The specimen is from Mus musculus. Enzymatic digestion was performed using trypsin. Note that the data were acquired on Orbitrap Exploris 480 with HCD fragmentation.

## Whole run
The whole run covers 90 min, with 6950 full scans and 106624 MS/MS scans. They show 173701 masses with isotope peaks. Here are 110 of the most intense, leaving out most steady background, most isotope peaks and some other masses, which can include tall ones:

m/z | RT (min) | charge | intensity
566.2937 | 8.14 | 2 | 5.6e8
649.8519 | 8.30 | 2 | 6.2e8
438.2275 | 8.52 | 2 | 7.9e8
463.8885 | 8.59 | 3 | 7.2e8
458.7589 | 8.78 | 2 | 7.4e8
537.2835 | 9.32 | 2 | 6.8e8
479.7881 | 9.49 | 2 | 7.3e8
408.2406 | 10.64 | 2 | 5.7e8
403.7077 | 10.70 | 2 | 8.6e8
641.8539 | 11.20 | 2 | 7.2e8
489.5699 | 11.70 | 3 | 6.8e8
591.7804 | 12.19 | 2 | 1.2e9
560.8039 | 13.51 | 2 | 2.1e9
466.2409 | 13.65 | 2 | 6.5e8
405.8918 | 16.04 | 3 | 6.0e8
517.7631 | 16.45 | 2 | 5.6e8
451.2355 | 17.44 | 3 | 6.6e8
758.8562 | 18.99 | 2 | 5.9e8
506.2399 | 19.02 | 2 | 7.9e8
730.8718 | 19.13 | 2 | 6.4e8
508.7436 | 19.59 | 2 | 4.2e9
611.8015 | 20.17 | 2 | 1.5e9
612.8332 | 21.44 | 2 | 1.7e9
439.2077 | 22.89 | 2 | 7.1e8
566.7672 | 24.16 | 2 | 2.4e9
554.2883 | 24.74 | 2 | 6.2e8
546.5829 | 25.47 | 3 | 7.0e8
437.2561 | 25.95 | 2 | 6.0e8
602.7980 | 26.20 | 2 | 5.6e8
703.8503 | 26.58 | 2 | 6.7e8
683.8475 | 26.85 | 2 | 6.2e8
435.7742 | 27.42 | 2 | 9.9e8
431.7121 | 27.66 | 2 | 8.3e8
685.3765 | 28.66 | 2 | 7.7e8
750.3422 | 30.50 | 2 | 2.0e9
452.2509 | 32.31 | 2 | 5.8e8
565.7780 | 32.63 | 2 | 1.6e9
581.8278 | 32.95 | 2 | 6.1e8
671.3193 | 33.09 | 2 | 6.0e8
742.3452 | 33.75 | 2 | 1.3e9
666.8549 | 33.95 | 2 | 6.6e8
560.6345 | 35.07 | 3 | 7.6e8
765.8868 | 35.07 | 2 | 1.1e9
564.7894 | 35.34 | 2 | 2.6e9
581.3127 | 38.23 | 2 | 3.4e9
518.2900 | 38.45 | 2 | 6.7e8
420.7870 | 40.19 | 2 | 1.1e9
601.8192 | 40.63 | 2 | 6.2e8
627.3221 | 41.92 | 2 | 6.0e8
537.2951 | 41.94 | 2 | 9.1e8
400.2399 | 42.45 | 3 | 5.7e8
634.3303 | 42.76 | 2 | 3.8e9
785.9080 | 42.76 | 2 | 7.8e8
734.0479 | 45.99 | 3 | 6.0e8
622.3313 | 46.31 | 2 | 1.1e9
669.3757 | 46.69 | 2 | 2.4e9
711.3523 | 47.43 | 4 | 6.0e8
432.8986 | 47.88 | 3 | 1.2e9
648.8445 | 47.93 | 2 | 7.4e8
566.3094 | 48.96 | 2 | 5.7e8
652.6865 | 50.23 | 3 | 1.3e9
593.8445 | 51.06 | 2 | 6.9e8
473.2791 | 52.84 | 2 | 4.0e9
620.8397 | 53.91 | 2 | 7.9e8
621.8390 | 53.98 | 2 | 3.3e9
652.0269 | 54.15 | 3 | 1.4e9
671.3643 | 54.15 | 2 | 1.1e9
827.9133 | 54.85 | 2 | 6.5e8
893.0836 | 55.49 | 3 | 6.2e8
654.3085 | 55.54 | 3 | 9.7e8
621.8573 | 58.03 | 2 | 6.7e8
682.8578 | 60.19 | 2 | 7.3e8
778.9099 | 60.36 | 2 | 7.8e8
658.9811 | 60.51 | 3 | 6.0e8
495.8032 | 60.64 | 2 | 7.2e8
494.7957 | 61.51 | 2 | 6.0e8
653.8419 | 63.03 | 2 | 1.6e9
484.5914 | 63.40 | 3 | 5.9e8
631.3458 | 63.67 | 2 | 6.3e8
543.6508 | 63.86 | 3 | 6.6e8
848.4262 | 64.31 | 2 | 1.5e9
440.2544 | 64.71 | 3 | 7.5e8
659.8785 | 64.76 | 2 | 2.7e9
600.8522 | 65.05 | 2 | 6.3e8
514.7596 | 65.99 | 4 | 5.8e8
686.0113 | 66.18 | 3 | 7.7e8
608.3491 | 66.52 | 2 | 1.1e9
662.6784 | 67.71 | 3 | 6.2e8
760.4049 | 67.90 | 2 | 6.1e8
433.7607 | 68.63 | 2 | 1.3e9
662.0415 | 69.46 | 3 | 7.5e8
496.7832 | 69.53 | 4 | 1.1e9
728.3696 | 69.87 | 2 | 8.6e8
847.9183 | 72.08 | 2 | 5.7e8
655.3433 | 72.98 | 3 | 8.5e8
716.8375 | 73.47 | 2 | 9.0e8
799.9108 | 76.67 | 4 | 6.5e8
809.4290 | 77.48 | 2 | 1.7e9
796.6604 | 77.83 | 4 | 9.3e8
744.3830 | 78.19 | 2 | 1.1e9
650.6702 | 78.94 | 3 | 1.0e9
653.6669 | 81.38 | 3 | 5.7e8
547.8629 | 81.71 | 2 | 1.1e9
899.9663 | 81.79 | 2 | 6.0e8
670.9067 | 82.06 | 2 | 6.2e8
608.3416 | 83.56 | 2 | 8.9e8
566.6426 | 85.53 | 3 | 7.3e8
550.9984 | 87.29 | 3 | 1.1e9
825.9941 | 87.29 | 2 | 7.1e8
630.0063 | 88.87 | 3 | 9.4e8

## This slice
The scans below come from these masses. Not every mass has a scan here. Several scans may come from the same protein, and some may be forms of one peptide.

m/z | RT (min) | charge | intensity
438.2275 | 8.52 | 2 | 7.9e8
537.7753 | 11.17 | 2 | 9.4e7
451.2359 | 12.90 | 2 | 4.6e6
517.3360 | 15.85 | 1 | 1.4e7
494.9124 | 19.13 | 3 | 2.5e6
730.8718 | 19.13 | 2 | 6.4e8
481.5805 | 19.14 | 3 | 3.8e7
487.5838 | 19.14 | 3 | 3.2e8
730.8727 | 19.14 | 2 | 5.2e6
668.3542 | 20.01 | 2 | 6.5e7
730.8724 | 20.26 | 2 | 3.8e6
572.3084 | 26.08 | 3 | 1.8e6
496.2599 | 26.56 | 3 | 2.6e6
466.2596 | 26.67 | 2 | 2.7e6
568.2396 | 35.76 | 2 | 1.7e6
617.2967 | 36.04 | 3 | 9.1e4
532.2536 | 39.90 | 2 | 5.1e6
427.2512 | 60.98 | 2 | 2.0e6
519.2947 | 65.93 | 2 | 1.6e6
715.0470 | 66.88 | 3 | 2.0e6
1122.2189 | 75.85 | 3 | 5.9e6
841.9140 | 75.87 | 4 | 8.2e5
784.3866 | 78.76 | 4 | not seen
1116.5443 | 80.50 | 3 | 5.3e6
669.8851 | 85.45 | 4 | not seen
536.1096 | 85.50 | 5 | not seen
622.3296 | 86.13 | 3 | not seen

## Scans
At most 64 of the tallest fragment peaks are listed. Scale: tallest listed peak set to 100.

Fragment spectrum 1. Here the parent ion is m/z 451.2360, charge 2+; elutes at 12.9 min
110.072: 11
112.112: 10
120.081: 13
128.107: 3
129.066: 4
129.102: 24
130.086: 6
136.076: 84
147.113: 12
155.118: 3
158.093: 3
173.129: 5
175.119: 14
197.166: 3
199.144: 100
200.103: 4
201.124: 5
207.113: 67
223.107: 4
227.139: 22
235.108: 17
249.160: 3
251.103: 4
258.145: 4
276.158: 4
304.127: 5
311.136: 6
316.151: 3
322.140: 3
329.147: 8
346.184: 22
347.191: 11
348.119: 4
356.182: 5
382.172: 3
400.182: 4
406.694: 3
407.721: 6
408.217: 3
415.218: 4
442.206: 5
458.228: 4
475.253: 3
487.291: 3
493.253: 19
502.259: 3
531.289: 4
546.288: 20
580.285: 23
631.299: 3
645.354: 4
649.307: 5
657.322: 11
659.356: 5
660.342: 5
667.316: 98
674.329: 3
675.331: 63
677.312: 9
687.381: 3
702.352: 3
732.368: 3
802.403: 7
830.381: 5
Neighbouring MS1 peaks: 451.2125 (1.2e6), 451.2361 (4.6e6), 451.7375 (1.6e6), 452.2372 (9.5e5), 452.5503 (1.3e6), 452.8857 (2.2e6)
Call: [Delta:H(2)C(2)]-SLEAQAEK - 70%
Source protein: Tropomyosin alpha-1 chain (Tpm1, P58771) (or a close relative), if the peptide is right
Fragment assignments:
- y1, 147.113
- y2, 276.158
- y3, 347.191
- y4, 475.253
- y5, 546.288
- y6, 675.331
- b2, 227.139
- b3, 356.182
- y1-H2O, 129.102
- y1-NH3, 130.086
- y2-H2O, 258.145
- y4-NH3, 458.228
- y6-H2O, 657.322
- a2, 199.144
- internal EAQ-H2O, 311.136
- internal EAQ, 329.147
- internal EAQA, 400.182

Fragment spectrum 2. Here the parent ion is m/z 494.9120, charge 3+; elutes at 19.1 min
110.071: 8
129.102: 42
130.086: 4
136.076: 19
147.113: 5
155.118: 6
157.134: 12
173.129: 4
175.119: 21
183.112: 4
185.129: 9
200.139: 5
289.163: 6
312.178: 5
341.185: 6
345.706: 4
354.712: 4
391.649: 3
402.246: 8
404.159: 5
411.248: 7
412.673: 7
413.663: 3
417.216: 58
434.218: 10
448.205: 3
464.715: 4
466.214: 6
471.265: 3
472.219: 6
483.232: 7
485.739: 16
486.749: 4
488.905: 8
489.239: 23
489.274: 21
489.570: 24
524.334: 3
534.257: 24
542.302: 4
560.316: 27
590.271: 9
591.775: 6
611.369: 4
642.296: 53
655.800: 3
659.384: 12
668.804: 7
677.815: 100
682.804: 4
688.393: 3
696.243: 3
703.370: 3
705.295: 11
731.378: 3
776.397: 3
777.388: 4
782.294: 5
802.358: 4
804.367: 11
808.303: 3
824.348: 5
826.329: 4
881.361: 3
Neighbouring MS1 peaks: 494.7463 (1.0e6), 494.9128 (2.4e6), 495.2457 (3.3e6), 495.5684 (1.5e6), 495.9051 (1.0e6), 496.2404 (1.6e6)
Call: KATDAEADVASLNR and a sodium ion in place of a proton (+21.982 Da), position not fixed by the fragments - 90%
Source protein: Tropomyosin alpha-1 chain (Tpm1, P58771) (or a close relative)
Fragment assignments:
- y1, 175.119
- y2, 289.163
- y3, 402.246
- y4, 489.274
- y5, 560.316
- y6, 659.384
- y8²⁺, 434.218
- y10²⁺, 534.257
- y11²⁺, 591.775
- y12²⁺, 642.296
- y13²⁺, 677.815
- b2, 200.139
- b8²⁺, 412.673
- y4-H2O, 471.265
- y5-H2O, 542.302
- y13-H2O²⁺, 668.804
- b2-NH3, 183.112
- b8-NH3²⁺, 404.159
- p-H2O³⁺, 488.905
- p-NH3³⁺, 489.239
- p-NH3³⁺ M+1, 489.570

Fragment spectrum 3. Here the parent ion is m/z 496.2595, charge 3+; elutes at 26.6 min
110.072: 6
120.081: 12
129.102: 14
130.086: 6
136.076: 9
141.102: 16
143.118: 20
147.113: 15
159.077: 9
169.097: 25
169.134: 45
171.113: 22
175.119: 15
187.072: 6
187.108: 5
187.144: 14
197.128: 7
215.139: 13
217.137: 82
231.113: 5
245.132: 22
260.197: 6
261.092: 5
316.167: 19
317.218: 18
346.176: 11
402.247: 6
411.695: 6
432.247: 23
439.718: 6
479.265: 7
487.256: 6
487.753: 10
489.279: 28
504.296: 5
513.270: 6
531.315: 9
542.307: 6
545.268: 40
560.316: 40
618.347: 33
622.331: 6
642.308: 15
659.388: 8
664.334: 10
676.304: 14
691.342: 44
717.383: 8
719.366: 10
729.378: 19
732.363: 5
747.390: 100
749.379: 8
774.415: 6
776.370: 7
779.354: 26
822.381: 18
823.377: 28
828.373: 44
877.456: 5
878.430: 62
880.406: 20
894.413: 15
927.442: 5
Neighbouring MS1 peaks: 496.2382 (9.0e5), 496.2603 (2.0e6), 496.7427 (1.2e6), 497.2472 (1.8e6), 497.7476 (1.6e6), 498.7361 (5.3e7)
Call: none found

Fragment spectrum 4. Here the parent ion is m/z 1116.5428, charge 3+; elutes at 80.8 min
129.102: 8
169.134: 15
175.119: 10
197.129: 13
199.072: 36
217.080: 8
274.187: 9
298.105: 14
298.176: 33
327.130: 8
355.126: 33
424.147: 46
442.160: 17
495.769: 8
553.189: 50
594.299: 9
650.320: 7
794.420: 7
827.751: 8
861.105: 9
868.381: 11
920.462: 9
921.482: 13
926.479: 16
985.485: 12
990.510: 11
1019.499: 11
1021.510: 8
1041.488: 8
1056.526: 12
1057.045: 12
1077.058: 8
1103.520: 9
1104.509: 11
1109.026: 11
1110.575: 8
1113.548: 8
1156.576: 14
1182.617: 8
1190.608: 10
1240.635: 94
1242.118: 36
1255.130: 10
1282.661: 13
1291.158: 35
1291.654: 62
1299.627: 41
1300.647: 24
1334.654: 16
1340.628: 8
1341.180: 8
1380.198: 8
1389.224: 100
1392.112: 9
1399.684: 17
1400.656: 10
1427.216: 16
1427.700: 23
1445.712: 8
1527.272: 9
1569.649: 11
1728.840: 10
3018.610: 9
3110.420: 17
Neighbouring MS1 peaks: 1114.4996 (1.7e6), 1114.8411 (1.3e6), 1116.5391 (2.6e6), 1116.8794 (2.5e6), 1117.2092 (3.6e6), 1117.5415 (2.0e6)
Call: [Gln->pyro-Glu]-QDAGSEPVTPASLAALQSDVQPVGHDYVEEVR - 99%
Source protein: Zinc finger RNA-binding protein (Zfr, O88532)
Fragment assignments:
- y1, 175.119
- y2, 274.187
- y6, 794.420
- y9, 1103.520
- y11, 1299.627
- y11²⁺, 650.320
- y12, 1427.700
- y15, 1728.840
- y17²⁺, 985.485
- y19²⁺, 1056.526
- y21²⁺, 1156.576
- y23²⁺, 1240.635
- y24²⁺, 1291.158
- y26²⁺, 1389.224
- b3, 298.105
- b4, 355.126
- b5, 442.160
- b9, 868.381
- y24-NH3²⁺, 1282.661
- y26-H2O²⁺, 1380.198
- b5-H2O, 424.147
- b6-H2O, 553.189
- b28-H2O²⁺, 1399.684
- a2, 199.072
- a4, 327.130
- internal PV-CO, 169.134
- internal PV, 197.129
- internal PVT, 298.176
- y24²⁺ M+1, 1291.654

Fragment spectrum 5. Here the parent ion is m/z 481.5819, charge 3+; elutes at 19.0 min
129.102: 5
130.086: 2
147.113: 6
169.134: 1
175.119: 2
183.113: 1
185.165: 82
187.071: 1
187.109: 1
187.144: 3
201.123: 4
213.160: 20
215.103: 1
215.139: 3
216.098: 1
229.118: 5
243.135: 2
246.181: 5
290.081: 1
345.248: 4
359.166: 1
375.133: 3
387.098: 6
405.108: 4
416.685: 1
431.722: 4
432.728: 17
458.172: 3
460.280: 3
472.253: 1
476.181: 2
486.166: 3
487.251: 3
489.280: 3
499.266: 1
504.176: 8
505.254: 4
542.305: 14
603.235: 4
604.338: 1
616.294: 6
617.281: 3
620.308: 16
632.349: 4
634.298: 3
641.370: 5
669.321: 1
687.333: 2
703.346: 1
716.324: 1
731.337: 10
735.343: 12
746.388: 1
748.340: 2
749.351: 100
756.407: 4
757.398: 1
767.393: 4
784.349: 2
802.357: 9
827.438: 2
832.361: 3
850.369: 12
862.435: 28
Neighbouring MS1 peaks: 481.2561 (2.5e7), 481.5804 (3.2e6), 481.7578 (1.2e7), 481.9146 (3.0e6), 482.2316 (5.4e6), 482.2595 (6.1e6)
Call: unidentified

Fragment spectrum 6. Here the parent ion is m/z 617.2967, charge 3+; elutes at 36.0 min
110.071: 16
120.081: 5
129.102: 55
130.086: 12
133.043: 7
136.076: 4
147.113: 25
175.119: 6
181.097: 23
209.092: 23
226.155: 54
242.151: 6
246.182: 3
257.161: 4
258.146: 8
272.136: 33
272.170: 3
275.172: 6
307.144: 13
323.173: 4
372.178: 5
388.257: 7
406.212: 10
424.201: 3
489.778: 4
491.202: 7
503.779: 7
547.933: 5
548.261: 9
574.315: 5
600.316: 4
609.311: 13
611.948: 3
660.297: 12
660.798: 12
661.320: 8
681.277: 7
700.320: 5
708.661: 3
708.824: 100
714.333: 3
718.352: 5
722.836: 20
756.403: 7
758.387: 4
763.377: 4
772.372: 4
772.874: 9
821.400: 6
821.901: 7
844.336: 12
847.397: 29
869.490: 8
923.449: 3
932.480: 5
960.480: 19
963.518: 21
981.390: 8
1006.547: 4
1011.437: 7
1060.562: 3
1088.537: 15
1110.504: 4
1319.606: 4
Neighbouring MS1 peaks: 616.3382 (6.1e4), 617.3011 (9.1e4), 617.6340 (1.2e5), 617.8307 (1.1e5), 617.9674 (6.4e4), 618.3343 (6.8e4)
Call: [Gln->pyro-Glu]-QPPKPPQIHYC[Carbamidomethyl]DVC[Carbamidomethyl]K - 99%
Source protein: Zinc finger RNA-binding protein (Zfr, O88532)
Fragment assignments:
- y1, 147.113
- y2, 307.144
- y3, 406.212
- y5, 681.277
- y6, 844.336
- y7, 981.390
- y7²⁺, 491.202
- y10²⁺, 660.297
- y11²⁺, 708.824
- y12²⁺, 772.874
- y13²⁺, 821.400
- y13³⁺, 547.933
- b2, 209.092
- b7, 756.403
- b8, 869.490
- b9, 1006.547
- b9²⁺, 503.779
- b12²⁺, 722.836
- b13²⁺, 772.372
- y1-H2O, 129.102
- y1-NH3, 130.086
- y11-NH3²⁺, 700.320
- b12-NH3²⁺, 714.333
- b13-H2O²⁺, 763.377
- a2, 181.097
- internal PK, 226.155
- internal QI, 242.151
- internal PPQ, 323.173
- immonium H, 110.071
- immonium C(cam), 133.043
- immonium Y, 136.076
- y10²⁺ M+1, 660.798
- y13²⁺ M+1, 821.901

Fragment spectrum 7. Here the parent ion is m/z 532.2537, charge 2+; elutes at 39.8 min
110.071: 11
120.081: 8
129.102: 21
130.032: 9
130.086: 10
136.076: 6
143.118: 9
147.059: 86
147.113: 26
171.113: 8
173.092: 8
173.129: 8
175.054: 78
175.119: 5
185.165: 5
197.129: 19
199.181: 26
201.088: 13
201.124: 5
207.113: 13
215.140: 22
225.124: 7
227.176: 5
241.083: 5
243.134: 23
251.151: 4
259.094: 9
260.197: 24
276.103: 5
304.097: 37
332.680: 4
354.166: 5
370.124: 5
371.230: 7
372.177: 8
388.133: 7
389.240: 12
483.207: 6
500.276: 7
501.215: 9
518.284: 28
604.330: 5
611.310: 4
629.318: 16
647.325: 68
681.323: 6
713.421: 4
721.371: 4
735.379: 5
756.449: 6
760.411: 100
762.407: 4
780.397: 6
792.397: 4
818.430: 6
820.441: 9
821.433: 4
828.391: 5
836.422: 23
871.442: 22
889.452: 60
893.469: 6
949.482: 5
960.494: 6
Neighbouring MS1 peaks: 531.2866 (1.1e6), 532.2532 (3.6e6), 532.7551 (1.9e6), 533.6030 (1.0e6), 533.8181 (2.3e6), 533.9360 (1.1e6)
Call: CAELEEELK - 99%
Source protein: Tropomyosin alpha-1 chain (Tpm1, P58771)
Fragment assignments:
- y1, 147.113
- y2, 260.197
- y3, 389.240
- y4, 518.284
- y5, 647.325
- y6, 760.411
- y7, 889.452
- y8, 960.494
- b2, 175.054
- b3, 304.097
- y1-H2O, 129.102
- y1-NH3, 130.086
- y3-H2O, 371.230
- y4-H2O, 500.276
- y5-H2O, 629.318
- y7-H2O, 871.442
- a2, 147.059
- a3, 276.103
- internal AE-CO, 173.092
- internal AE, 201.088
- internal EL-CO, 215.140
- internal EL-H2O, 225.124
- internal EE-H2O, 241.083
- internal EL, 243.134
- internal EE, 259.094
- internal ELE-H2O, 354.166
- internal EEE-H2O, 370.124
- internal ELE, 372.177
- internal EEE, 388.133

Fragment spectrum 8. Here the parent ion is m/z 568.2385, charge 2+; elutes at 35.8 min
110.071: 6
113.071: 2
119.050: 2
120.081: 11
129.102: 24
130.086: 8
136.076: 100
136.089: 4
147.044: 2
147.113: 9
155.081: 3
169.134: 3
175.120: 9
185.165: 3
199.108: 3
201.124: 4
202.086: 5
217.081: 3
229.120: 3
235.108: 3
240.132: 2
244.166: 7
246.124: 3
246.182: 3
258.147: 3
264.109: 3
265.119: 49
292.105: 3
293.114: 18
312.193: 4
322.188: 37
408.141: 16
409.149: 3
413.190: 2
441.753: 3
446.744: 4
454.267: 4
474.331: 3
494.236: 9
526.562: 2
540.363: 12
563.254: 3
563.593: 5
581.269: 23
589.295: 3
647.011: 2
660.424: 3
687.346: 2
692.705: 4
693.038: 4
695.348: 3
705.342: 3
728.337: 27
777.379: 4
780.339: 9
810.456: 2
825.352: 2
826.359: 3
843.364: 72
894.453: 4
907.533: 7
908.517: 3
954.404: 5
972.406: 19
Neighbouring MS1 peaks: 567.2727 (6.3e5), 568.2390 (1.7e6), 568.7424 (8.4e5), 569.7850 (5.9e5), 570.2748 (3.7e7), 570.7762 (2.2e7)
Call: YEDFSGDFR - 99%
Source protein: Dedicator of cytokinesis protein 11 (Dock11, A2AF47)
Fragment assignments:
- y1, 175.120
- y2, 322.188
- y4, 494.236
- y5, 581.269
- y6, 728.337
- y7, 843.364
- y8, 972.406
- b2, 293.114
- b3, 408.141
- y5-H2O, 563.254
- y7-H2O, 825.352
- y8-H2O, 954.404
- a2, 265.119
- internal FS, 235.108
- immonium F, 120.081
- immonium Y, 136.076

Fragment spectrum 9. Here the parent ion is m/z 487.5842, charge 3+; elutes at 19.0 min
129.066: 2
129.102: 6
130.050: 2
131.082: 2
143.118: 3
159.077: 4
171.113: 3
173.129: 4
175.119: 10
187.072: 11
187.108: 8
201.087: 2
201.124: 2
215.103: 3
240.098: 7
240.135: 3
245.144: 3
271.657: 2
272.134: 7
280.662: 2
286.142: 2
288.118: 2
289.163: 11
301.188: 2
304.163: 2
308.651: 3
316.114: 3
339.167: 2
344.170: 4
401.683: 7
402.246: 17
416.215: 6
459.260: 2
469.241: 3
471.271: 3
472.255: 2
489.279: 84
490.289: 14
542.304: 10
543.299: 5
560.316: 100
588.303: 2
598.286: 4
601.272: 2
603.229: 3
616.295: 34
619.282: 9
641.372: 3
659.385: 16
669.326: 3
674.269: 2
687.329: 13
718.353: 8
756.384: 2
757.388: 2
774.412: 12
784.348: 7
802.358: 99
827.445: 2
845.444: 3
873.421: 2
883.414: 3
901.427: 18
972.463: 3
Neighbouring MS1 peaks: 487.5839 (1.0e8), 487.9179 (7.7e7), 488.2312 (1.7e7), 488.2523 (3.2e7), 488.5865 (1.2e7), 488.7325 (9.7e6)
Relative to scan 2, this peptide measures about 21.98 Da lighter. Recurring here: scan 2's y1, y2, y3, y4, y5 and y6. Shifted by that mass, divided by the ion's charge: that scan's b8²⁺ to 401.683.
Call: KATDAEADVASLNR - 99%
Source protein: Tropomyosin alpha-1 chain (Tpm1, P58771) (or a close relative)
Fragment assignments:
- y1, 175.119
- y2, 289.163
- y3, 402.246
- y4, 489.279
- y4²⁺, 245.144
- y5, 560.316
- y5²⁺, 280.662
- y6, 659.385
- y7, 774.412
- y8, 845.444
- b3, 301.188
- b4, 416.215
- b6, 616.295
- b6²⁺, 308.651
- b7, 687.329
- b7²⁺, 344.170
- b8, 802.358
- b8²⁺, 401.683
- b9, 901.427
- b10, 972.463
- y2-NH3, 272.134
- y4-H2O, 471.271
- y4-NH3, 472.255
- y5-H2O, 542.304
- y5-H2O²⁺, 271.657
- y6-H2O, 641.372
- y7-NH3, 757.388
- y8-H2O, 827.445
- b5-H2O, 469.241
- b6-H2O, 598.286
- b7-H2O, 669.326
- b8-H2O, 784.348
- b9-H2O, 883.414
- a6, 588.303
- internal AS-CO, 131.082
- internal VA-CO, 143.118
- internal AS, 159.077
- internal VA, 171.113
- internal SL-CO, 173.129
- internal DA, 187.072
- internal DV-CO, 187.108
- internal AE, 201.087
- internal SL, 201.124
- internal DV, 215.103
- internal ADV, 286.142
- internal ATD, 288.118
- internal DAE, 316.114

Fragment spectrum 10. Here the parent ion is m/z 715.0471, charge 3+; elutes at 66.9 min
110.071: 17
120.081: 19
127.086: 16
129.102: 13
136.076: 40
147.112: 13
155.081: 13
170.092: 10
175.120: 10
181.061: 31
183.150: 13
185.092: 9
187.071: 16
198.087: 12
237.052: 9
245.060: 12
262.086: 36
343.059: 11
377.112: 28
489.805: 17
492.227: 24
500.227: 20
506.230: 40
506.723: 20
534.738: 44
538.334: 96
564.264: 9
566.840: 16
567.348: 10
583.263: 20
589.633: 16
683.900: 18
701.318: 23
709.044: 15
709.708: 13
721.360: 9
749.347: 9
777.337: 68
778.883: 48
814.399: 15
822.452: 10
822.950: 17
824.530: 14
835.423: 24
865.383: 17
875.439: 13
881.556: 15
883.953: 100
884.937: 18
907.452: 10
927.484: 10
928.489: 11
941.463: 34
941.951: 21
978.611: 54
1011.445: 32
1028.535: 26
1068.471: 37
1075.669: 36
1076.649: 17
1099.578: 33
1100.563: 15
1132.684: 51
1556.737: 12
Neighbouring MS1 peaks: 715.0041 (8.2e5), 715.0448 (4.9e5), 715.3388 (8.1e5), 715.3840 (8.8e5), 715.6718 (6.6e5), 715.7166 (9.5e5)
Call: RMPDGGYPHGPPGPLGLLGVR - 90%
Source protein: Zinc finger RNA-binding protein (Zfr, O88532)
Fragment assignments:
- y1, 175.120
- y8, 824.530
- y9, 881.556
- y10, 978.611
- y10²⁺, 489.805
- y11, 1075.669
- y11²⁺, 538.334
- y12, 1132.684
- y12²⁺, 566.840
- y14²⁺, 683.900
- y17²⁺, 822.452
- y19²⁺, 928.489
- b4, 500.227
- b7, 777.337
- b9, 1011.445
- b9²⁺, 506.230
- b10, 1068.471
- b10²⁺, 534.738
- b11²⁺, 583.263
- p-H2O³⁺, 709.044
- internal GP-CO, 127.086
- internal GP, 155.081
- immonium H, 110.071
- immonium Y, 136.076
- y17²⁺ M+1, 822.950

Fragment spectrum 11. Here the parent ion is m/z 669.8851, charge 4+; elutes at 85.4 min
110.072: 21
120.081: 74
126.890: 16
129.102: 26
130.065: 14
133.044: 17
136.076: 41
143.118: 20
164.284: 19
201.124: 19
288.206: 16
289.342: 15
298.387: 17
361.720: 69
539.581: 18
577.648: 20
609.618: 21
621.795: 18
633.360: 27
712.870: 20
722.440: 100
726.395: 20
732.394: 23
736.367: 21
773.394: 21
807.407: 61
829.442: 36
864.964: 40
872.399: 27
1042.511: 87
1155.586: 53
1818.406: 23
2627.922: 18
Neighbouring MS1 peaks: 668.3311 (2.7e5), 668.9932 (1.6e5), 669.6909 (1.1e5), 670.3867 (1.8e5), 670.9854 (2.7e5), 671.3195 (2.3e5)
Call: FPEAYHHVLHSLLLAIIPHVTIR - 60%
Source protein: Dedicator of cytokinesis protein 11 (Dock11, A2AF47), if the peptide is right
Fragment assignments:
- y2, 288.206
- y6, 722.440
- y6²⁺, 361.720
- b14²⁺, 829.442
- b15²⁺, 864.964
- immonium H, 110.072
- immonium F, 120.081
- immonium Y, 136.076

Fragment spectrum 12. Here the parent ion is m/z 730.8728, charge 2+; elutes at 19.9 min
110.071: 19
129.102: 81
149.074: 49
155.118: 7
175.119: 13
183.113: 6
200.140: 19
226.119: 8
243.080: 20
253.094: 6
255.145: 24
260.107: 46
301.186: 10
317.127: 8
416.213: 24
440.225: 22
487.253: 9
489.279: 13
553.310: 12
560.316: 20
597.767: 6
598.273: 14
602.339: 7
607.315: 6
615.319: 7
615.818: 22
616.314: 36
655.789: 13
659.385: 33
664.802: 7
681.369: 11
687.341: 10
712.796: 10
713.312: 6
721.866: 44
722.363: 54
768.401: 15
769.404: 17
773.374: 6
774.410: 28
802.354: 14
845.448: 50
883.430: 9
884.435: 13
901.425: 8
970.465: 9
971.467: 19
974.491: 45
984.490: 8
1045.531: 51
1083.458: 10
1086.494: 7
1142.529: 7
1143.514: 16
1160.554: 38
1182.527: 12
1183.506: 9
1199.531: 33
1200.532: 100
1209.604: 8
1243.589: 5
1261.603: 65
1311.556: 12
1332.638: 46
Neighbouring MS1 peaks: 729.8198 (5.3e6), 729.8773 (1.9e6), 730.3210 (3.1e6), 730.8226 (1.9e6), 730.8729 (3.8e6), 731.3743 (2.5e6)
The same neutral mass as scan 9, at another charge. Shared peaks include scan 9's b8, b9, y1, y4, y5, y6, y7 and y8.
Call: KATDAEADVASLNR - 99%
Source protein: Tropomyosin alpha-1 chain (Tpm1, P58771) (or a close relative)
Fragment assignments:
- y1, 175.119
- y4, 489.279
- y5, 560.316
- y6, 659.385
- y7, 774.410
- y8, 845.448
- y9, 974.491
- y10, 1045.531
- y11, 1160.554
- y12, 1261.603
- y13, 1332.638
- b2, 200.140
- b3, 301.186
- b4, 416.213
- b5, 487.253
- b8, 802.354
- b9, 901.425
- y12-H2O, 1243.589
- b2-NH3, 183.113
- p-H2O²⁺, 721.866
- p-NH3²⁺, 722.363

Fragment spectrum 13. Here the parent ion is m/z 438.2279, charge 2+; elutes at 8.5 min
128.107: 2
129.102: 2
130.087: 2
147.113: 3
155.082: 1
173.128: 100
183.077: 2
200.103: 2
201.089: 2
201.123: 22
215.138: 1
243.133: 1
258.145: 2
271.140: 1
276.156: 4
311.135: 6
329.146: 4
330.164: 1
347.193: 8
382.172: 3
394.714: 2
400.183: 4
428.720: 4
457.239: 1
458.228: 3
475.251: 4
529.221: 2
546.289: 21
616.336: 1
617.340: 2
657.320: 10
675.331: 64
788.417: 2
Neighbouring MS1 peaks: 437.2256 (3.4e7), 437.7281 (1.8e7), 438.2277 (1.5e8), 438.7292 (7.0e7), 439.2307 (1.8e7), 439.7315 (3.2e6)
Call: SLEAQAEK - 99%
Source protein: Tropomyosin alpha-1 chain (Tpm1, P58771) (or a close relative)
Fragment assignments:
- y1, 147.113
- y2, 276.156
- y3, 347.193
- y4, 475.251
- y5, 546.289
- y6, 675.331
- y7, 788.417
- y7²⁺, 394.714
- b2, 201.123
- b3, 330.164
- y1-H2O, 129.102
- y1-NH3, 130.087
- y2-H2O, 258.145
- y4-H2O, 457.239
- y4-NH3, 458.228
- y6-H2O, 657.320
- a2, 173.128
- internal EA-H2O, 183.077
- internal AQ, 200.103
- internal EA, 201.089
- internal LE-CO, 215.138
- internal LE, 243.133
- internal AQA, 271.140
- internal EAQ-H2O, 311.135
- internal EAQ, 329.146
- internal EAQA, 400.183

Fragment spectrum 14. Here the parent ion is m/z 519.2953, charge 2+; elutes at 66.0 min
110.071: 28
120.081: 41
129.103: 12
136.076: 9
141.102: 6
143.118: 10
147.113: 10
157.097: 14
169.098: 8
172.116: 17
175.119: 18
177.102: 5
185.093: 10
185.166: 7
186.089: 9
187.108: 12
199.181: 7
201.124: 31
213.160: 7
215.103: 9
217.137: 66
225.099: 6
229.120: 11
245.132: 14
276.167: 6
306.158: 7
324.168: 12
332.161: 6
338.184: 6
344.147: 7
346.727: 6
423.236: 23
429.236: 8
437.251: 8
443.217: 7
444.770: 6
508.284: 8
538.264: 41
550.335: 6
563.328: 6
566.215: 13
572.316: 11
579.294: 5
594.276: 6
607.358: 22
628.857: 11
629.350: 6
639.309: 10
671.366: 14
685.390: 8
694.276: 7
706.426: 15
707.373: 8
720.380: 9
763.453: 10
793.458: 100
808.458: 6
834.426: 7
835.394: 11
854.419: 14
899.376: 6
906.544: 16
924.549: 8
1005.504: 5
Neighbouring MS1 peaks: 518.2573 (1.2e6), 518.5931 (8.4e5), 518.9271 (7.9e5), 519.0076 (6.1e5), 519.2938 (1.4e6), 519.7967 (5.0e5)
Call: MLSGTFLLR - 99%
Source protein: Signal transducer and activator of transcription 2 (Stat2, Q9WVL2)
Fragment assignments:
- y1, 175.119
- y6, 706.426
- y7, 793.458
- y8, 906.544
- b2, 245.132
- b3, 332.161
- y8-H2O²⁺, 444.770
- a2, 217.137
- immonium F, 120.081

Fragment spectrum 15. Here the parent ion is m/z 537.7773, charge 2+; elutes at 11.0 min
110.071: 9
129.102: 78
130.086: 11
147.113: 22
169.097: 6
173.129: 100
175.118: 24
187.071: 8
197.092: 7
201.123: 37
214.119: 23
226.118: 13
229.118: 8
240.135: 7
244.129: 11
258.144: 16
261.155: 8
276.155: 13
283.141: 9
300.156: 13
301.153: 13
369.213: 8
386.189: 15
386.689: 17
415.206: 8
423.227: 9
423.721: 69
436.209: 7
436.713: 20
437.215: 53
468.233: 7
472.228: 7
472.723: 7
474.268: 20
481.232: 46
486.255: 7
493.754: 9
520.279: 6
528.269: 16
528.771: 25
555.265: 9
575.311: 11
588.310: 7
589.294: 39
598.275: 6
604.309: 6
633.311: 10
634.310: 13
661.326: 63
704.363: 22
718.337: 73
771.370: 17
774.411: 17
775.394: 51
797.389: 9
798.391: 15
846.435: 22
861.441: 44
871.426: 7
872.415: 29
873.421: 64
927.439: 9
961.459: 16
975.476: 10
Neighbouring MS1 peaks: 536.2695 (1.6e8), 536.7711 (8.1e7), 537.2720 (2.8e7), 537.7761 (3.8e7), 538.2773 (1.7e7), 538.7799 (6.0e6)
Call: LDKEN[Deamidated]AIDR - 50%; or LDKEN[Deamidated]ALDR - 50%
Source protein: Tropomyosin alpha-1 chain (Tpm1, P58771) (or a close relative)
Fragment assignments for the first candidate:
- y1, 175.118
- y4, 474.268
- y5, 589.294
- y6, 718.337
- y7, 846.435
- y7²⁺, 423.721
- y8, 961.459
- y8²⁺, 481.232
- b2, 229.118
- b4, 486.255
- y7-NH3²⁺, 415.206
- y8-H2O²⁺, 472.228
- y8-NH3²⁺, 472.723
- a2, 201.123
- p-H2O²⁺, 528.771
- internal N[Deamidated]AI, 300.156

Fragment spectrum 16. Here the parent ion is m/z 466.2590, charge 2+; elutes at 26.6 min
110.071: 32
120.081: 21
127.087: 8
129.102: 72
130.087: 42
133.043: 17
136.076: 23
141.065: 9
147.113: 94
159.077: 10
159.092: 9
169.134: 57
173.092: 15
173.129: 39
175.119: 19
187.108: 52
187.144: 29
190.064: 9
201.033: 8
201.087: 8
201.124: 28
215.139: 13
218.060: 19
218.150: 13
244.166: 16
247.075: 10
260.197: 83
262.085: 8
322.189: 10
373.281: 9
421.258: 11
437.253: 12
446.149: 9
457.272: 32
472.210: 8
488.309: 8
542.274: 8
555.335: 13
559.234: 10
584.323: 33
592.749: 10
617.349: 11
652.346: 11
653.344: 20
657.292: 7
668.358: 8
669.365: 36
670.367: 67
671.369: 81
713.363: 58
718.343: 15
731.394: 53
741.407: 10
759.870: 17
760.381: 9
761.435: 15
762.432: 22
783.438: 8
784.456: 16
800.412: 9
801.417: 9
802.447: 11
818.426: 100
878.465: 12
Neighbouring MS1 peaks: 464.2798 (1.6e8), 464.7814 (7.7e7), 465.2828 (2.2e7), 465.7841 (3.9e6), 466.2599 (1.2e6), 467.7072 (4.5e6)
Call: LSNEDILK - 99%
Source protein: Dedicator of cytokinesis protein 11 (Dock11, A2AF47)
Fragment assignments:
- y1, 147.113
- y2, 260.197
- y3, 373.281
- y4, 488.309
- y5, 617.349
- y6, 731.394
- y7, 818.426
- b2, 201.124
- b5, 559.234
- y1-H2O, 129.102
- y1-NH3, 130.087
- y7-H2O, 800.412
- a2, 173.129
- internal SNED, 446.149
- y7-H2O M+1, 801.417

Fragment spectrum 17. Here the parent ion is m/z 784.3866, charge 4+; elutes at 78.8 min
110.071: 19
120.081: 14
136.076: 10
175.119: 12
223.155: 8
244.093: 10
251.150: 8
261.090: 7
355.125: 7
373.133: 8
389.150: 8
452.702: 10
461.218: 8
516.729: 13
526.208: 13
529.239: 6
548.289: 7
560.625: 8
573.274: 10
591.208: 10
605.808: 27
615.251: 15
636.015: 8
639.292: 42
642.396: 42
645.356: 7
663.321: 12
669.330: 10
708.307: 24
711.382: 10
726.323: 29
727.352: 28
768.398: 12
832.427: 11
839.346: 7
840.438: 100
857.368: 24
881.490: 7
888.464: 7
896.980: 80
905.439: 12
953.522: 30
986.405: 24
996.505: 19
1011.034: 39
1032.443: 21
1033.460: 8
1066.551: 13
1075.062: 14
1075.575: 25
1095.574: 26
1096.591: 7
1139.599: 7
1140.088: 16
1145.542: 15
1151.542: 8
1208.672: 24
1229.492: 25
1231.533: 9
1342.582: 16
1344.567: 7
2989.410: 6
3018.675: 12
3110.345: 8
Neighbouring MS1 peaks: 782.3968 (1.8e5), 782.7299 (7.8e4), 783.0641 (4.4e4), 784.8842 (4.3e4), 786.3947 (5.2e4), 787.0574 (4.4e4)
Call: HC[Carbamidomethyl]DILSMEQDLLILQDHC[Carbamidomethyl]RDPAISVR - 99%
Source protein: Condensin-2 complex subunit D3 (Ncapd3, Q6ZQK0)
Fragment assignments:
- y1, 175.119
- y6, 642.396
- y10²⁺, 605.808
- y11²⁺, 663.321
- y12²⁺, 727.352
- y14²⁺, 840.438
- y14³⁺, 560.625
- y15²⁺, 896.980
- y16²⁺, 953.522
- y16³⁺, 636.015
- y17²⁺, 1011.034
- y18²⁺, 1075.062
- y19²⁺, 1139.599
- b4, 526.208
- b5, 639.292
- b6, 726.323
- b7, 857.368
- b8, 986.405
- b10, 1229.492
- b10²⁺, 615.251
- b11, 1342.582
- b15²⁺, 905.439
- y15-NH3²⁺, 888.464
- y18-NH3²⁺, 1066.551
- b6-H2O, 708.307
- b7-H2O, 839.346
- internal QD, 244.093
- internal ME, 261.090
- internal EQD-H2O, 355.125
- internal EQD, 373.133
- internal C[Carbamidomethyl]DI, 389.150
- immonium H, 110.071

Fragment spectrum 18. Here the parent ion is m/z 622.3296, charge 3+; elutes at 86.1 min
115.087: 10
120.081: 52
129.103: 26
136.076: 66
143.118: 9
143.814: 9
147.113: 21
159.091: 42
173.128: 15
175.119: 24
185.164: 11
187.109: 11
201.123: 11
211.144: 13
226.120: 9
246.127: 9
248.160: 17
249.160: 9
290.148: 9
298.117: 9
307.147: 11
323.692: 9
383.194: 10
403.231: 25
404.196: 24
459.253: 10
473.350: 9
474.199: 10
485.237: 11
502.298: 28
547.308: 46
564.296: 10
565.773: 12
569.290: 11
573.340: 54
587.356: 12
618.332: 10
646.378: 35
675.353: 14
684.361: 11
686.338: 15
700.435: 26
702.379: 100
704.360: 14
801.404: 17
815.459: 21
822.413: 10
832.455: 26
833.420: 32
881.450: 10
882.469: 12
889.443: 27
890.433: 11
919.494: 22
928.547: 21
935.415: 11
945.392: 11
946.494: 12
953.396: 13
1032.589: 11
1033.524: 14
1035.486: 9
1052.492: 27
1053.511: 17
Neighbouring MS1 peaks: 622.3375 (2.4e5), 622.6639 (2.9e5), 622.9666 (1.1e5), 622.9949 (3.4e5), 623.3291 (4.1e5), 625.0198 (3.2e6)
Call: DKAFELELSWVGELTK - 99%
Source protein: Proteasome subunit alpha type-3 (Psma3, O70435)
Fragment assignments:
- y1, 147.113
- y2, 248.160
- y5, 547.308
- y6, 646.378
- y6²⁺, 323.692
- y7, 832.455
- y8, 919.494
- y9, 1032.589
- y12²⁺, 702.379
- b6, 704.360
- b7, 833.420
- b8, 946.494
- b9, 1033.524
- y1-H2O, 129.103
- b2-H2O, 226.120
- immonium F, 120.081
- immonium W, 159.091

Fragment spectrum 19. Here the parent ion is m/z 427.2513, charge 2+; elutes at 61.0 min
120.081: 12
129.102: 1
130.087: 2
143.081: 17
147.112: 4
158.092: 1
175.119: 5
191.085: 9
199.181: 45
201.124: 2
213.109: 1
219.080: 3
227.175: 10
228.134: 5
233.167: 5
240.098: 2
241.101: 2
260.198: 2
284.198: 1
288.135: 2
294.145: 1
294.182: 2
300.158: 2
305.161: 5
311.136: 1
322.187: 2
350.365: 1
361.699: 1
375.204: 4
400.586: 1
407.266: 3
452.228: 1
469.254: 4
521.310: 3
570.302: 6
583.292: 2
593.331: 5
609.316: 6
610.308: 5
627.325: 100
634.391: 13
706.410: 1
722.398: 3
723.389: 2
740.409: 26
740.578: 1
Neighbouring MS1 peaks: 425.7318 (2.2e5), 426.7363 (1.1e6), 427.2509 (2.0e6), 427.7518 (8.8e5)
Call: LLGTFFR - 99%
Source protein: Dedicator of cytokinesis protein 11 (Dock11, A2AF47)
Fragment assignments:
- y1, 175.119
- y2, 322.187
- y3, 469.254
- y4, 570.302
- y5, 627.325
- y6, 740.409
- b2, 227.175
- b3, 284.198
- y1-NH3, 158.092
- y2-NH3, 305.161
- y3-NH3, 452.228
- y5-H2O, 609.316
- y5-NH3, 610.308
- y6-H2O, 722.398
- y6-NH3, 723.389
- y6-H2O²⁺, 361.699
- a2, 199.181
- immonium F, 120.081

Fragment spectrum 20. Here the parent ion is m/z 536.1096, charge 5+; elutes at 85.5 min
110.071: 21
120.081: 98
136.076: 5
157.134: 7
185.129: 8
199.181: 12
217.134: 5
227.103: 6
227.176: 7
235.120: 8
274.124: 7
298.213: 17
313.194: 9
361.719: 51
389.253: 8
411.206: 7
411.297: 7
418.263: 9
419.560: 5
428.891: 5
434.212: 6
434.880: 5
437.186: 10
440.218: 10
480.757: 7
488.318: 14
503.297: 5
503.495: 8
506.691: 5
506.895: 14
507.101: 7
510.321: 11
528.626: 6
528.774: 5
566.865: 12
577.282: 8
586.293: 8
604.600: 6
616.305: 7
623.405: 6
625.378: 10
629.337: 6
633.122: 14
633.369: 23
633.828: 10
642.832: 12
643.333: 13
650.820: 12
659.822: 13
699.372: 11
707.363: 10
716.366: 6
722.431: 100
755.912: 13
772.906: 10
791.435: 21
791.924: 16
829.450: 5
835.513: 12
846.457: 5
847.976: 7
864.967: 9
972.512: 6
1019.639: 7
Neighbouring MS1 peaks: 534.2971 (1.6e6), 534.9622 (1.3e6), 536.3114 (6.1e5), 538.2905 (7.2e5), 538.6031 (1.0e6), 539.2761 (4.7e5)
Call: FPEAYHHVLHSLLLAIIPHVTIR - 99%
Source protein: Dedicator of cytokinesis protein 11 (Dock11, A2AF47)
Fragment assignments:
- y3, 389.253
- y4, 488.318
- y5, 625.378
- y5²⁺, 313.194
- y6, 722.431
- y6²⁺, 361.719
- y7, 835.513
- y7²⁺, 418.263
- y9, 1019.639
- y9²⁺, 510.321
- y10²⁺, 566.865
- y11²⁺, 623.405
- b10²⁺, 616.305
- b10³⁺, 411.206
- b11²⁺, 659.822
- b11³⁺, 440.218
- b12²⁺, 716.366
- b13²⁺, 772.906
- b14²⁺, 829.450
- b15²⁺, 864.967
- b11-H2O²⁺, 650.820
- b12-H2O²⁺, 707.363
- a2, 217.134
- internal LA-CO, 157.134
- internal LA, 185.129
- internal LL-CO, 199.181
- internal PE, 227.103
- internal LL, 227.176
- internal PH, 235.120
- internal LLA, 298.213
- internal LLLA, 411.297
- immonium H, 110.071
- immonium F, 120.081
- immonium Y, 136.076

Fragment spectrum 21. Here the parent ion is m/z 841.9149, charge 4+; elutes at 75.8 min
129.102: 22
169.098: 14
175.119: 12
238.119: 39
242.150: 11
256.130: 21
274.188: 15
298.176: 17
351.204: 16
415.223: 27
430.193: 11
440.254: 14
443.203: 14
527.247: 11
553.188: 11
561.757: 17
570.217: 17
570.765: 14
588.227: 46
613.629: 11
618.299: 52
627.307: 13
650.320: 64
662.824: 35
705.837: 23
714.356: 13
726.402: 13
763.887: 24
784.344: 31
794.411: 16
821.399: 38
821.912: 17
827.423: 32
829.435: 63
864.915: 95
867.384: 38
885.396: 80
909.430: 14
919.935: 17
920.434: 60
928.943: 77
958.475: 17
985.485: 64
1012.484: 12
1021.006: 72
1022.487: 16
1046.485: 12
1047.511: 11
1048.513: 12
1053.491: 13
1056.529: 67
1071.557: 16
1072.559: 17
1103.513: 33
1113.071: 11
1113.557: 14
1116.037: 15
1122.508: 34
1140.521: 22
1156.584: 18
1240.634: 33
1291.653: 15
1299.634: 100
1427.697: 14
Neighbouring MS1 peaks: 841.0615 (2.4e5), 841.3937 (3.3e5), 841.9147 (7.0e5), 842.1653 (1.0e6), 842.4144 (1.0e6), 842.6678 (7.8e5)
Against scan 4, the neutral mass is about 17.02 Da heavier. Recurring here: that scan's y9, y11, y11²⁺, y12, y17²⁺, y19²⁺, y21²⁺ and y23²⁺. Shifted by that mass: that scan's b9 to 885.396.
Call: QDAGSEPVTPASLAALQSDVQPVGHDYVEEVR - 98%
Source protein: Zinc finger RNA-binding protein (Zfr, O88532)
Fragment assignments:
- y1, 175.119
- y2, 274.188
- y6, 794.411
- y7, 909.430
- y8, 1046.485
- y9, 1103.513
- y11, 1299.634
- y11²⁺, 650.320
- y12, 1427.697
- y12²⁺, 714.356
- y13²⁺, 763.887
- y14²⁺, 821.399
- y15²⁺, 864.915
- y16²⁺, 928.943
- y17²⁺, 985.485
- y18²⁺, 1021.006
- y19²⁺, 1056.529
- y20²⁺, 1113.071
- y21²⁺, 1156.584
- y23²⁺, 1240.634
- y23³⁺, 827.423
- b6, 588.227
- b8, 784.344
- b9, 885.396
- b11, 1053.491
- b12, 1140.521
- y12-NH3²⁺, 705.837
- y16-H2O²⁺, 919.935
- y16-NH3²⁺, 920.434
- y18-NH3²⁺, 1012.484
- y19-H2O²⁺, 1047.511
- b6-H2O, 570.217
- b9-H2O, 867.384
- b12-H2O, 1122.508
- internal PA, 169.098
- internal PAS-H2O, 238.119
- internal LQ, 242.150
- internal PAS, 256.130
- internal PVT, 298.176
- internal QSDV, 430.193
- internal PASLA, 440.254

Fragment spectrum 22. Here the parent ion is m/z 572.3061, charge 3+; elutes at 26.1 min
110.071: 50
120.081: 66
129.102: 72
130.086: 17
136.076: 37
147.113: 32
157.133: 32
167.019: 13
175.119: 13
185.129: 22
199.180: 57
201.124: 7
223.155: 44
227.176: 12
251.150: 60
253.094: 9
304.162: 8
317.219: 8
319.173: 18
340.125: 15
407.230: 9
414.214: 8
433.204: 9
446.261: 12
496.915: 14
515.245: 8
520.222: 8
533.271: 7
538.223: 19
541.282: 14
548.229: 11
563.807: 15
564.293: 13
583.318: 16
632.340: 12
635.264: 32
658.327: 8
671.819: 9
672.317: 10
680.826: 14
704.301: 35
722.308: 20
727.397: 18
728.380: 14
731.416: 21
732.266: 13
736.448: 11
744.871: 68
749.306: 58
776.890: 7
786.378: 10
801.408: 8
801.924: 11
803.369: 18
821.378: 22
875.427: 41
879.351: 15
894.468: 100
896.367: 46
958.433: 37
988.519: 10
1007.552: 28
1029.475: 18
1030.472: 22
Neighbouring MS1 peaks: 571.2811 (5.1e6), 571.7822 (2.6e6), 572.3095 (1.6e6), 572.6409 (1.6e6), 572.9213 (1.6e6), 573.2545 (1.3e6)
Call: LIKEDQIEYHEGLK - 99%
Source protein: Dedicator of cytokinesis protein 11 (Dock11, A2AF47)
Fragment assignments:
- y1, 147.113
- y3, 317.219
- y4, 446.261
- y5, 583.318
- y7, 875.427
- y8, 988.519
- y11²⁺, 680.826
- y12²⁺, 744.871
- y12³⁺, 496.915
- y13²⁺, 801.408
- b2, 227.176
- b6, 727.397
- y1-H2O, 129.102
- y1-NH3, 130.086
- y6-H2O, 728.380
- y11-H2O²⁺, 671.819
- a2, 199.180
- immonium H, 110.071
- immonium Y, 136.076
- y11-H2O²⁺ M+1, 672.317
Another precursor seems to contribute: DHSPTPSVFNSDEER [z=3] - y1 175.119, b2 253.094, y2 304.162, b3 340.125, y3 433.204, b5 538.223, y4 548.229, y5 635.264, b7 722.308, y6 749.306, b8 821.378

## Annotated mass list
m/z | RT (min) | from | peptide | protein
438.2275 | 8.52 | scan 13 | SLEAQAEK | Tpm1 (or a close relative)
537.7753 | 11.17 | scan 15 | LDKEN[Deamidated]AIDR (I or L uncertain) | Tpm1 (or a close relative)
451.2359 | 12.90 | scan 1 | [Delta:H(2)C(2)]-SLEAQAEK (uncertain) | Tpm1 (or a close relative), if the peptide is right
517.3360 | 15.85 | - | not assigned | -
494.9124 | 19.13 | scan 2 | KATDAEADVASLNR, carrying a sodium ion in place of a proton (+21.982 Da) at an undetermined site | Tpm1 (or a close relative)
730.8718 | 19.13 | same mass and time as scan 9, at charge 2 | KATDAEADVASLNR | Tpm1 (or a close relative)
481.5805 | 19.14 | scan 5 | not assigned | -
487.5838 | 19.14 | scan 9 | KATDAEADVASLNR | Tpm1 (or a close relative)
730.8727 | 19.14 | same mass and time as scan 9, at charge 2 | KATDAEADVASLNR | Tpm1 (or a close relative)
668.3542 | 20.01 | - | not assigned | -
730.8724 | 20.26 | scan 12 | KATDAEADVASLNR | Tpm1 (or a close relative)
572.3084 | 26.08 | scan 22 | LIKEDQIEYHEGLK | Dock11
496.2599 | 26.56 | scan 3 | not assigned | -
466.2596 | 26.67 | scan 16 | LSNEDILK | Dock11
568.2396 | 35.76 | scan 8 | YEDFSGDFR | Dock11
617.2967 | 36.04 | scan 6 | [Gln->pyro-Glu]-QPPKPPQIHYC[Carbamidomethyl]DVC[Carbamidomethyl]K | Zfr
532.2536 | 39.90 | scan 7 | CAELEEELK | Tpm1
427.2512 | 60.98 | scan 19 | LLGTFFR | Dock11
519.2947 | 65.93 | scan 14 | MLSGTFLLR | Stat2
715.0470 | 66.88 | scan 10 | RMPDGGYPHGPPGPLGLLGVR | Zfr
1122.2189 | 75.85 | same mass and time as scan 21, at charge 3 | QDAGSEPVTPASLAALQSDVQPVGHDYVEEVR | Zfr
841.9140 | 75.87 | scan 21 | QDAGSEPVTPASLAALQSDVQPVGHDYVEEVR | Zfr
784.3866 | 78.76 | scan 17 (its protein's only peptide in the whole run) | HC[Carbamidomethyl]DILSMEQDLLILQDHC[Carbamidomethyl]RDPAISVR | Ncapd3 (rests on one peptide)
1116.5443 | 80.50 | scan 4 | [Gln->pyro-Glu]-QDAGSEPVTPASLAALQSDVQPVGHDYVEEVR | Zfr
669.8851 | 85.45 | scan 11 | FPEAYHHVLHSLLLAIIPHVTIR (uncertain) | Dock11, if the peptide is right
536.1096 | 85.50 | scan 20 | FPEAYHHVLHSLLLAIIPHVTIR | Dock11
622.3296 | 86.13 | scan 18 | DKAFELELSWVGELTK | Psma3

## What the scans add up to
- Scans 2, 7, 9, 12, 13 and 15: 4 peptides of Tropomyosin alpha-1 chain (Tpm1, P58771). These scans cover residues 13-21, 77-90, 190-198 and 206-213 of its 284 residues. 3 of the peptides could also come from a close relative. Scan 1 may belong here too.
- Scans 4, 6, 10 and 21: 3 peptides of Zinc finger RNA-binding protein (Zfr, O88532). These scans cover residues 323-337, 542-573 and 683-703 of its 1074 residues.
- Scans 8, 16, 19, 20 and 22: 5 peptides of Dedicator of cytokinesis protein 11 (Dock11, A2AF47). These scans cover residues 119-127, 559-566, 990-1012, 1759-1765 and 2004-2017 of its 2073 residues. Scan 11 may belong here too.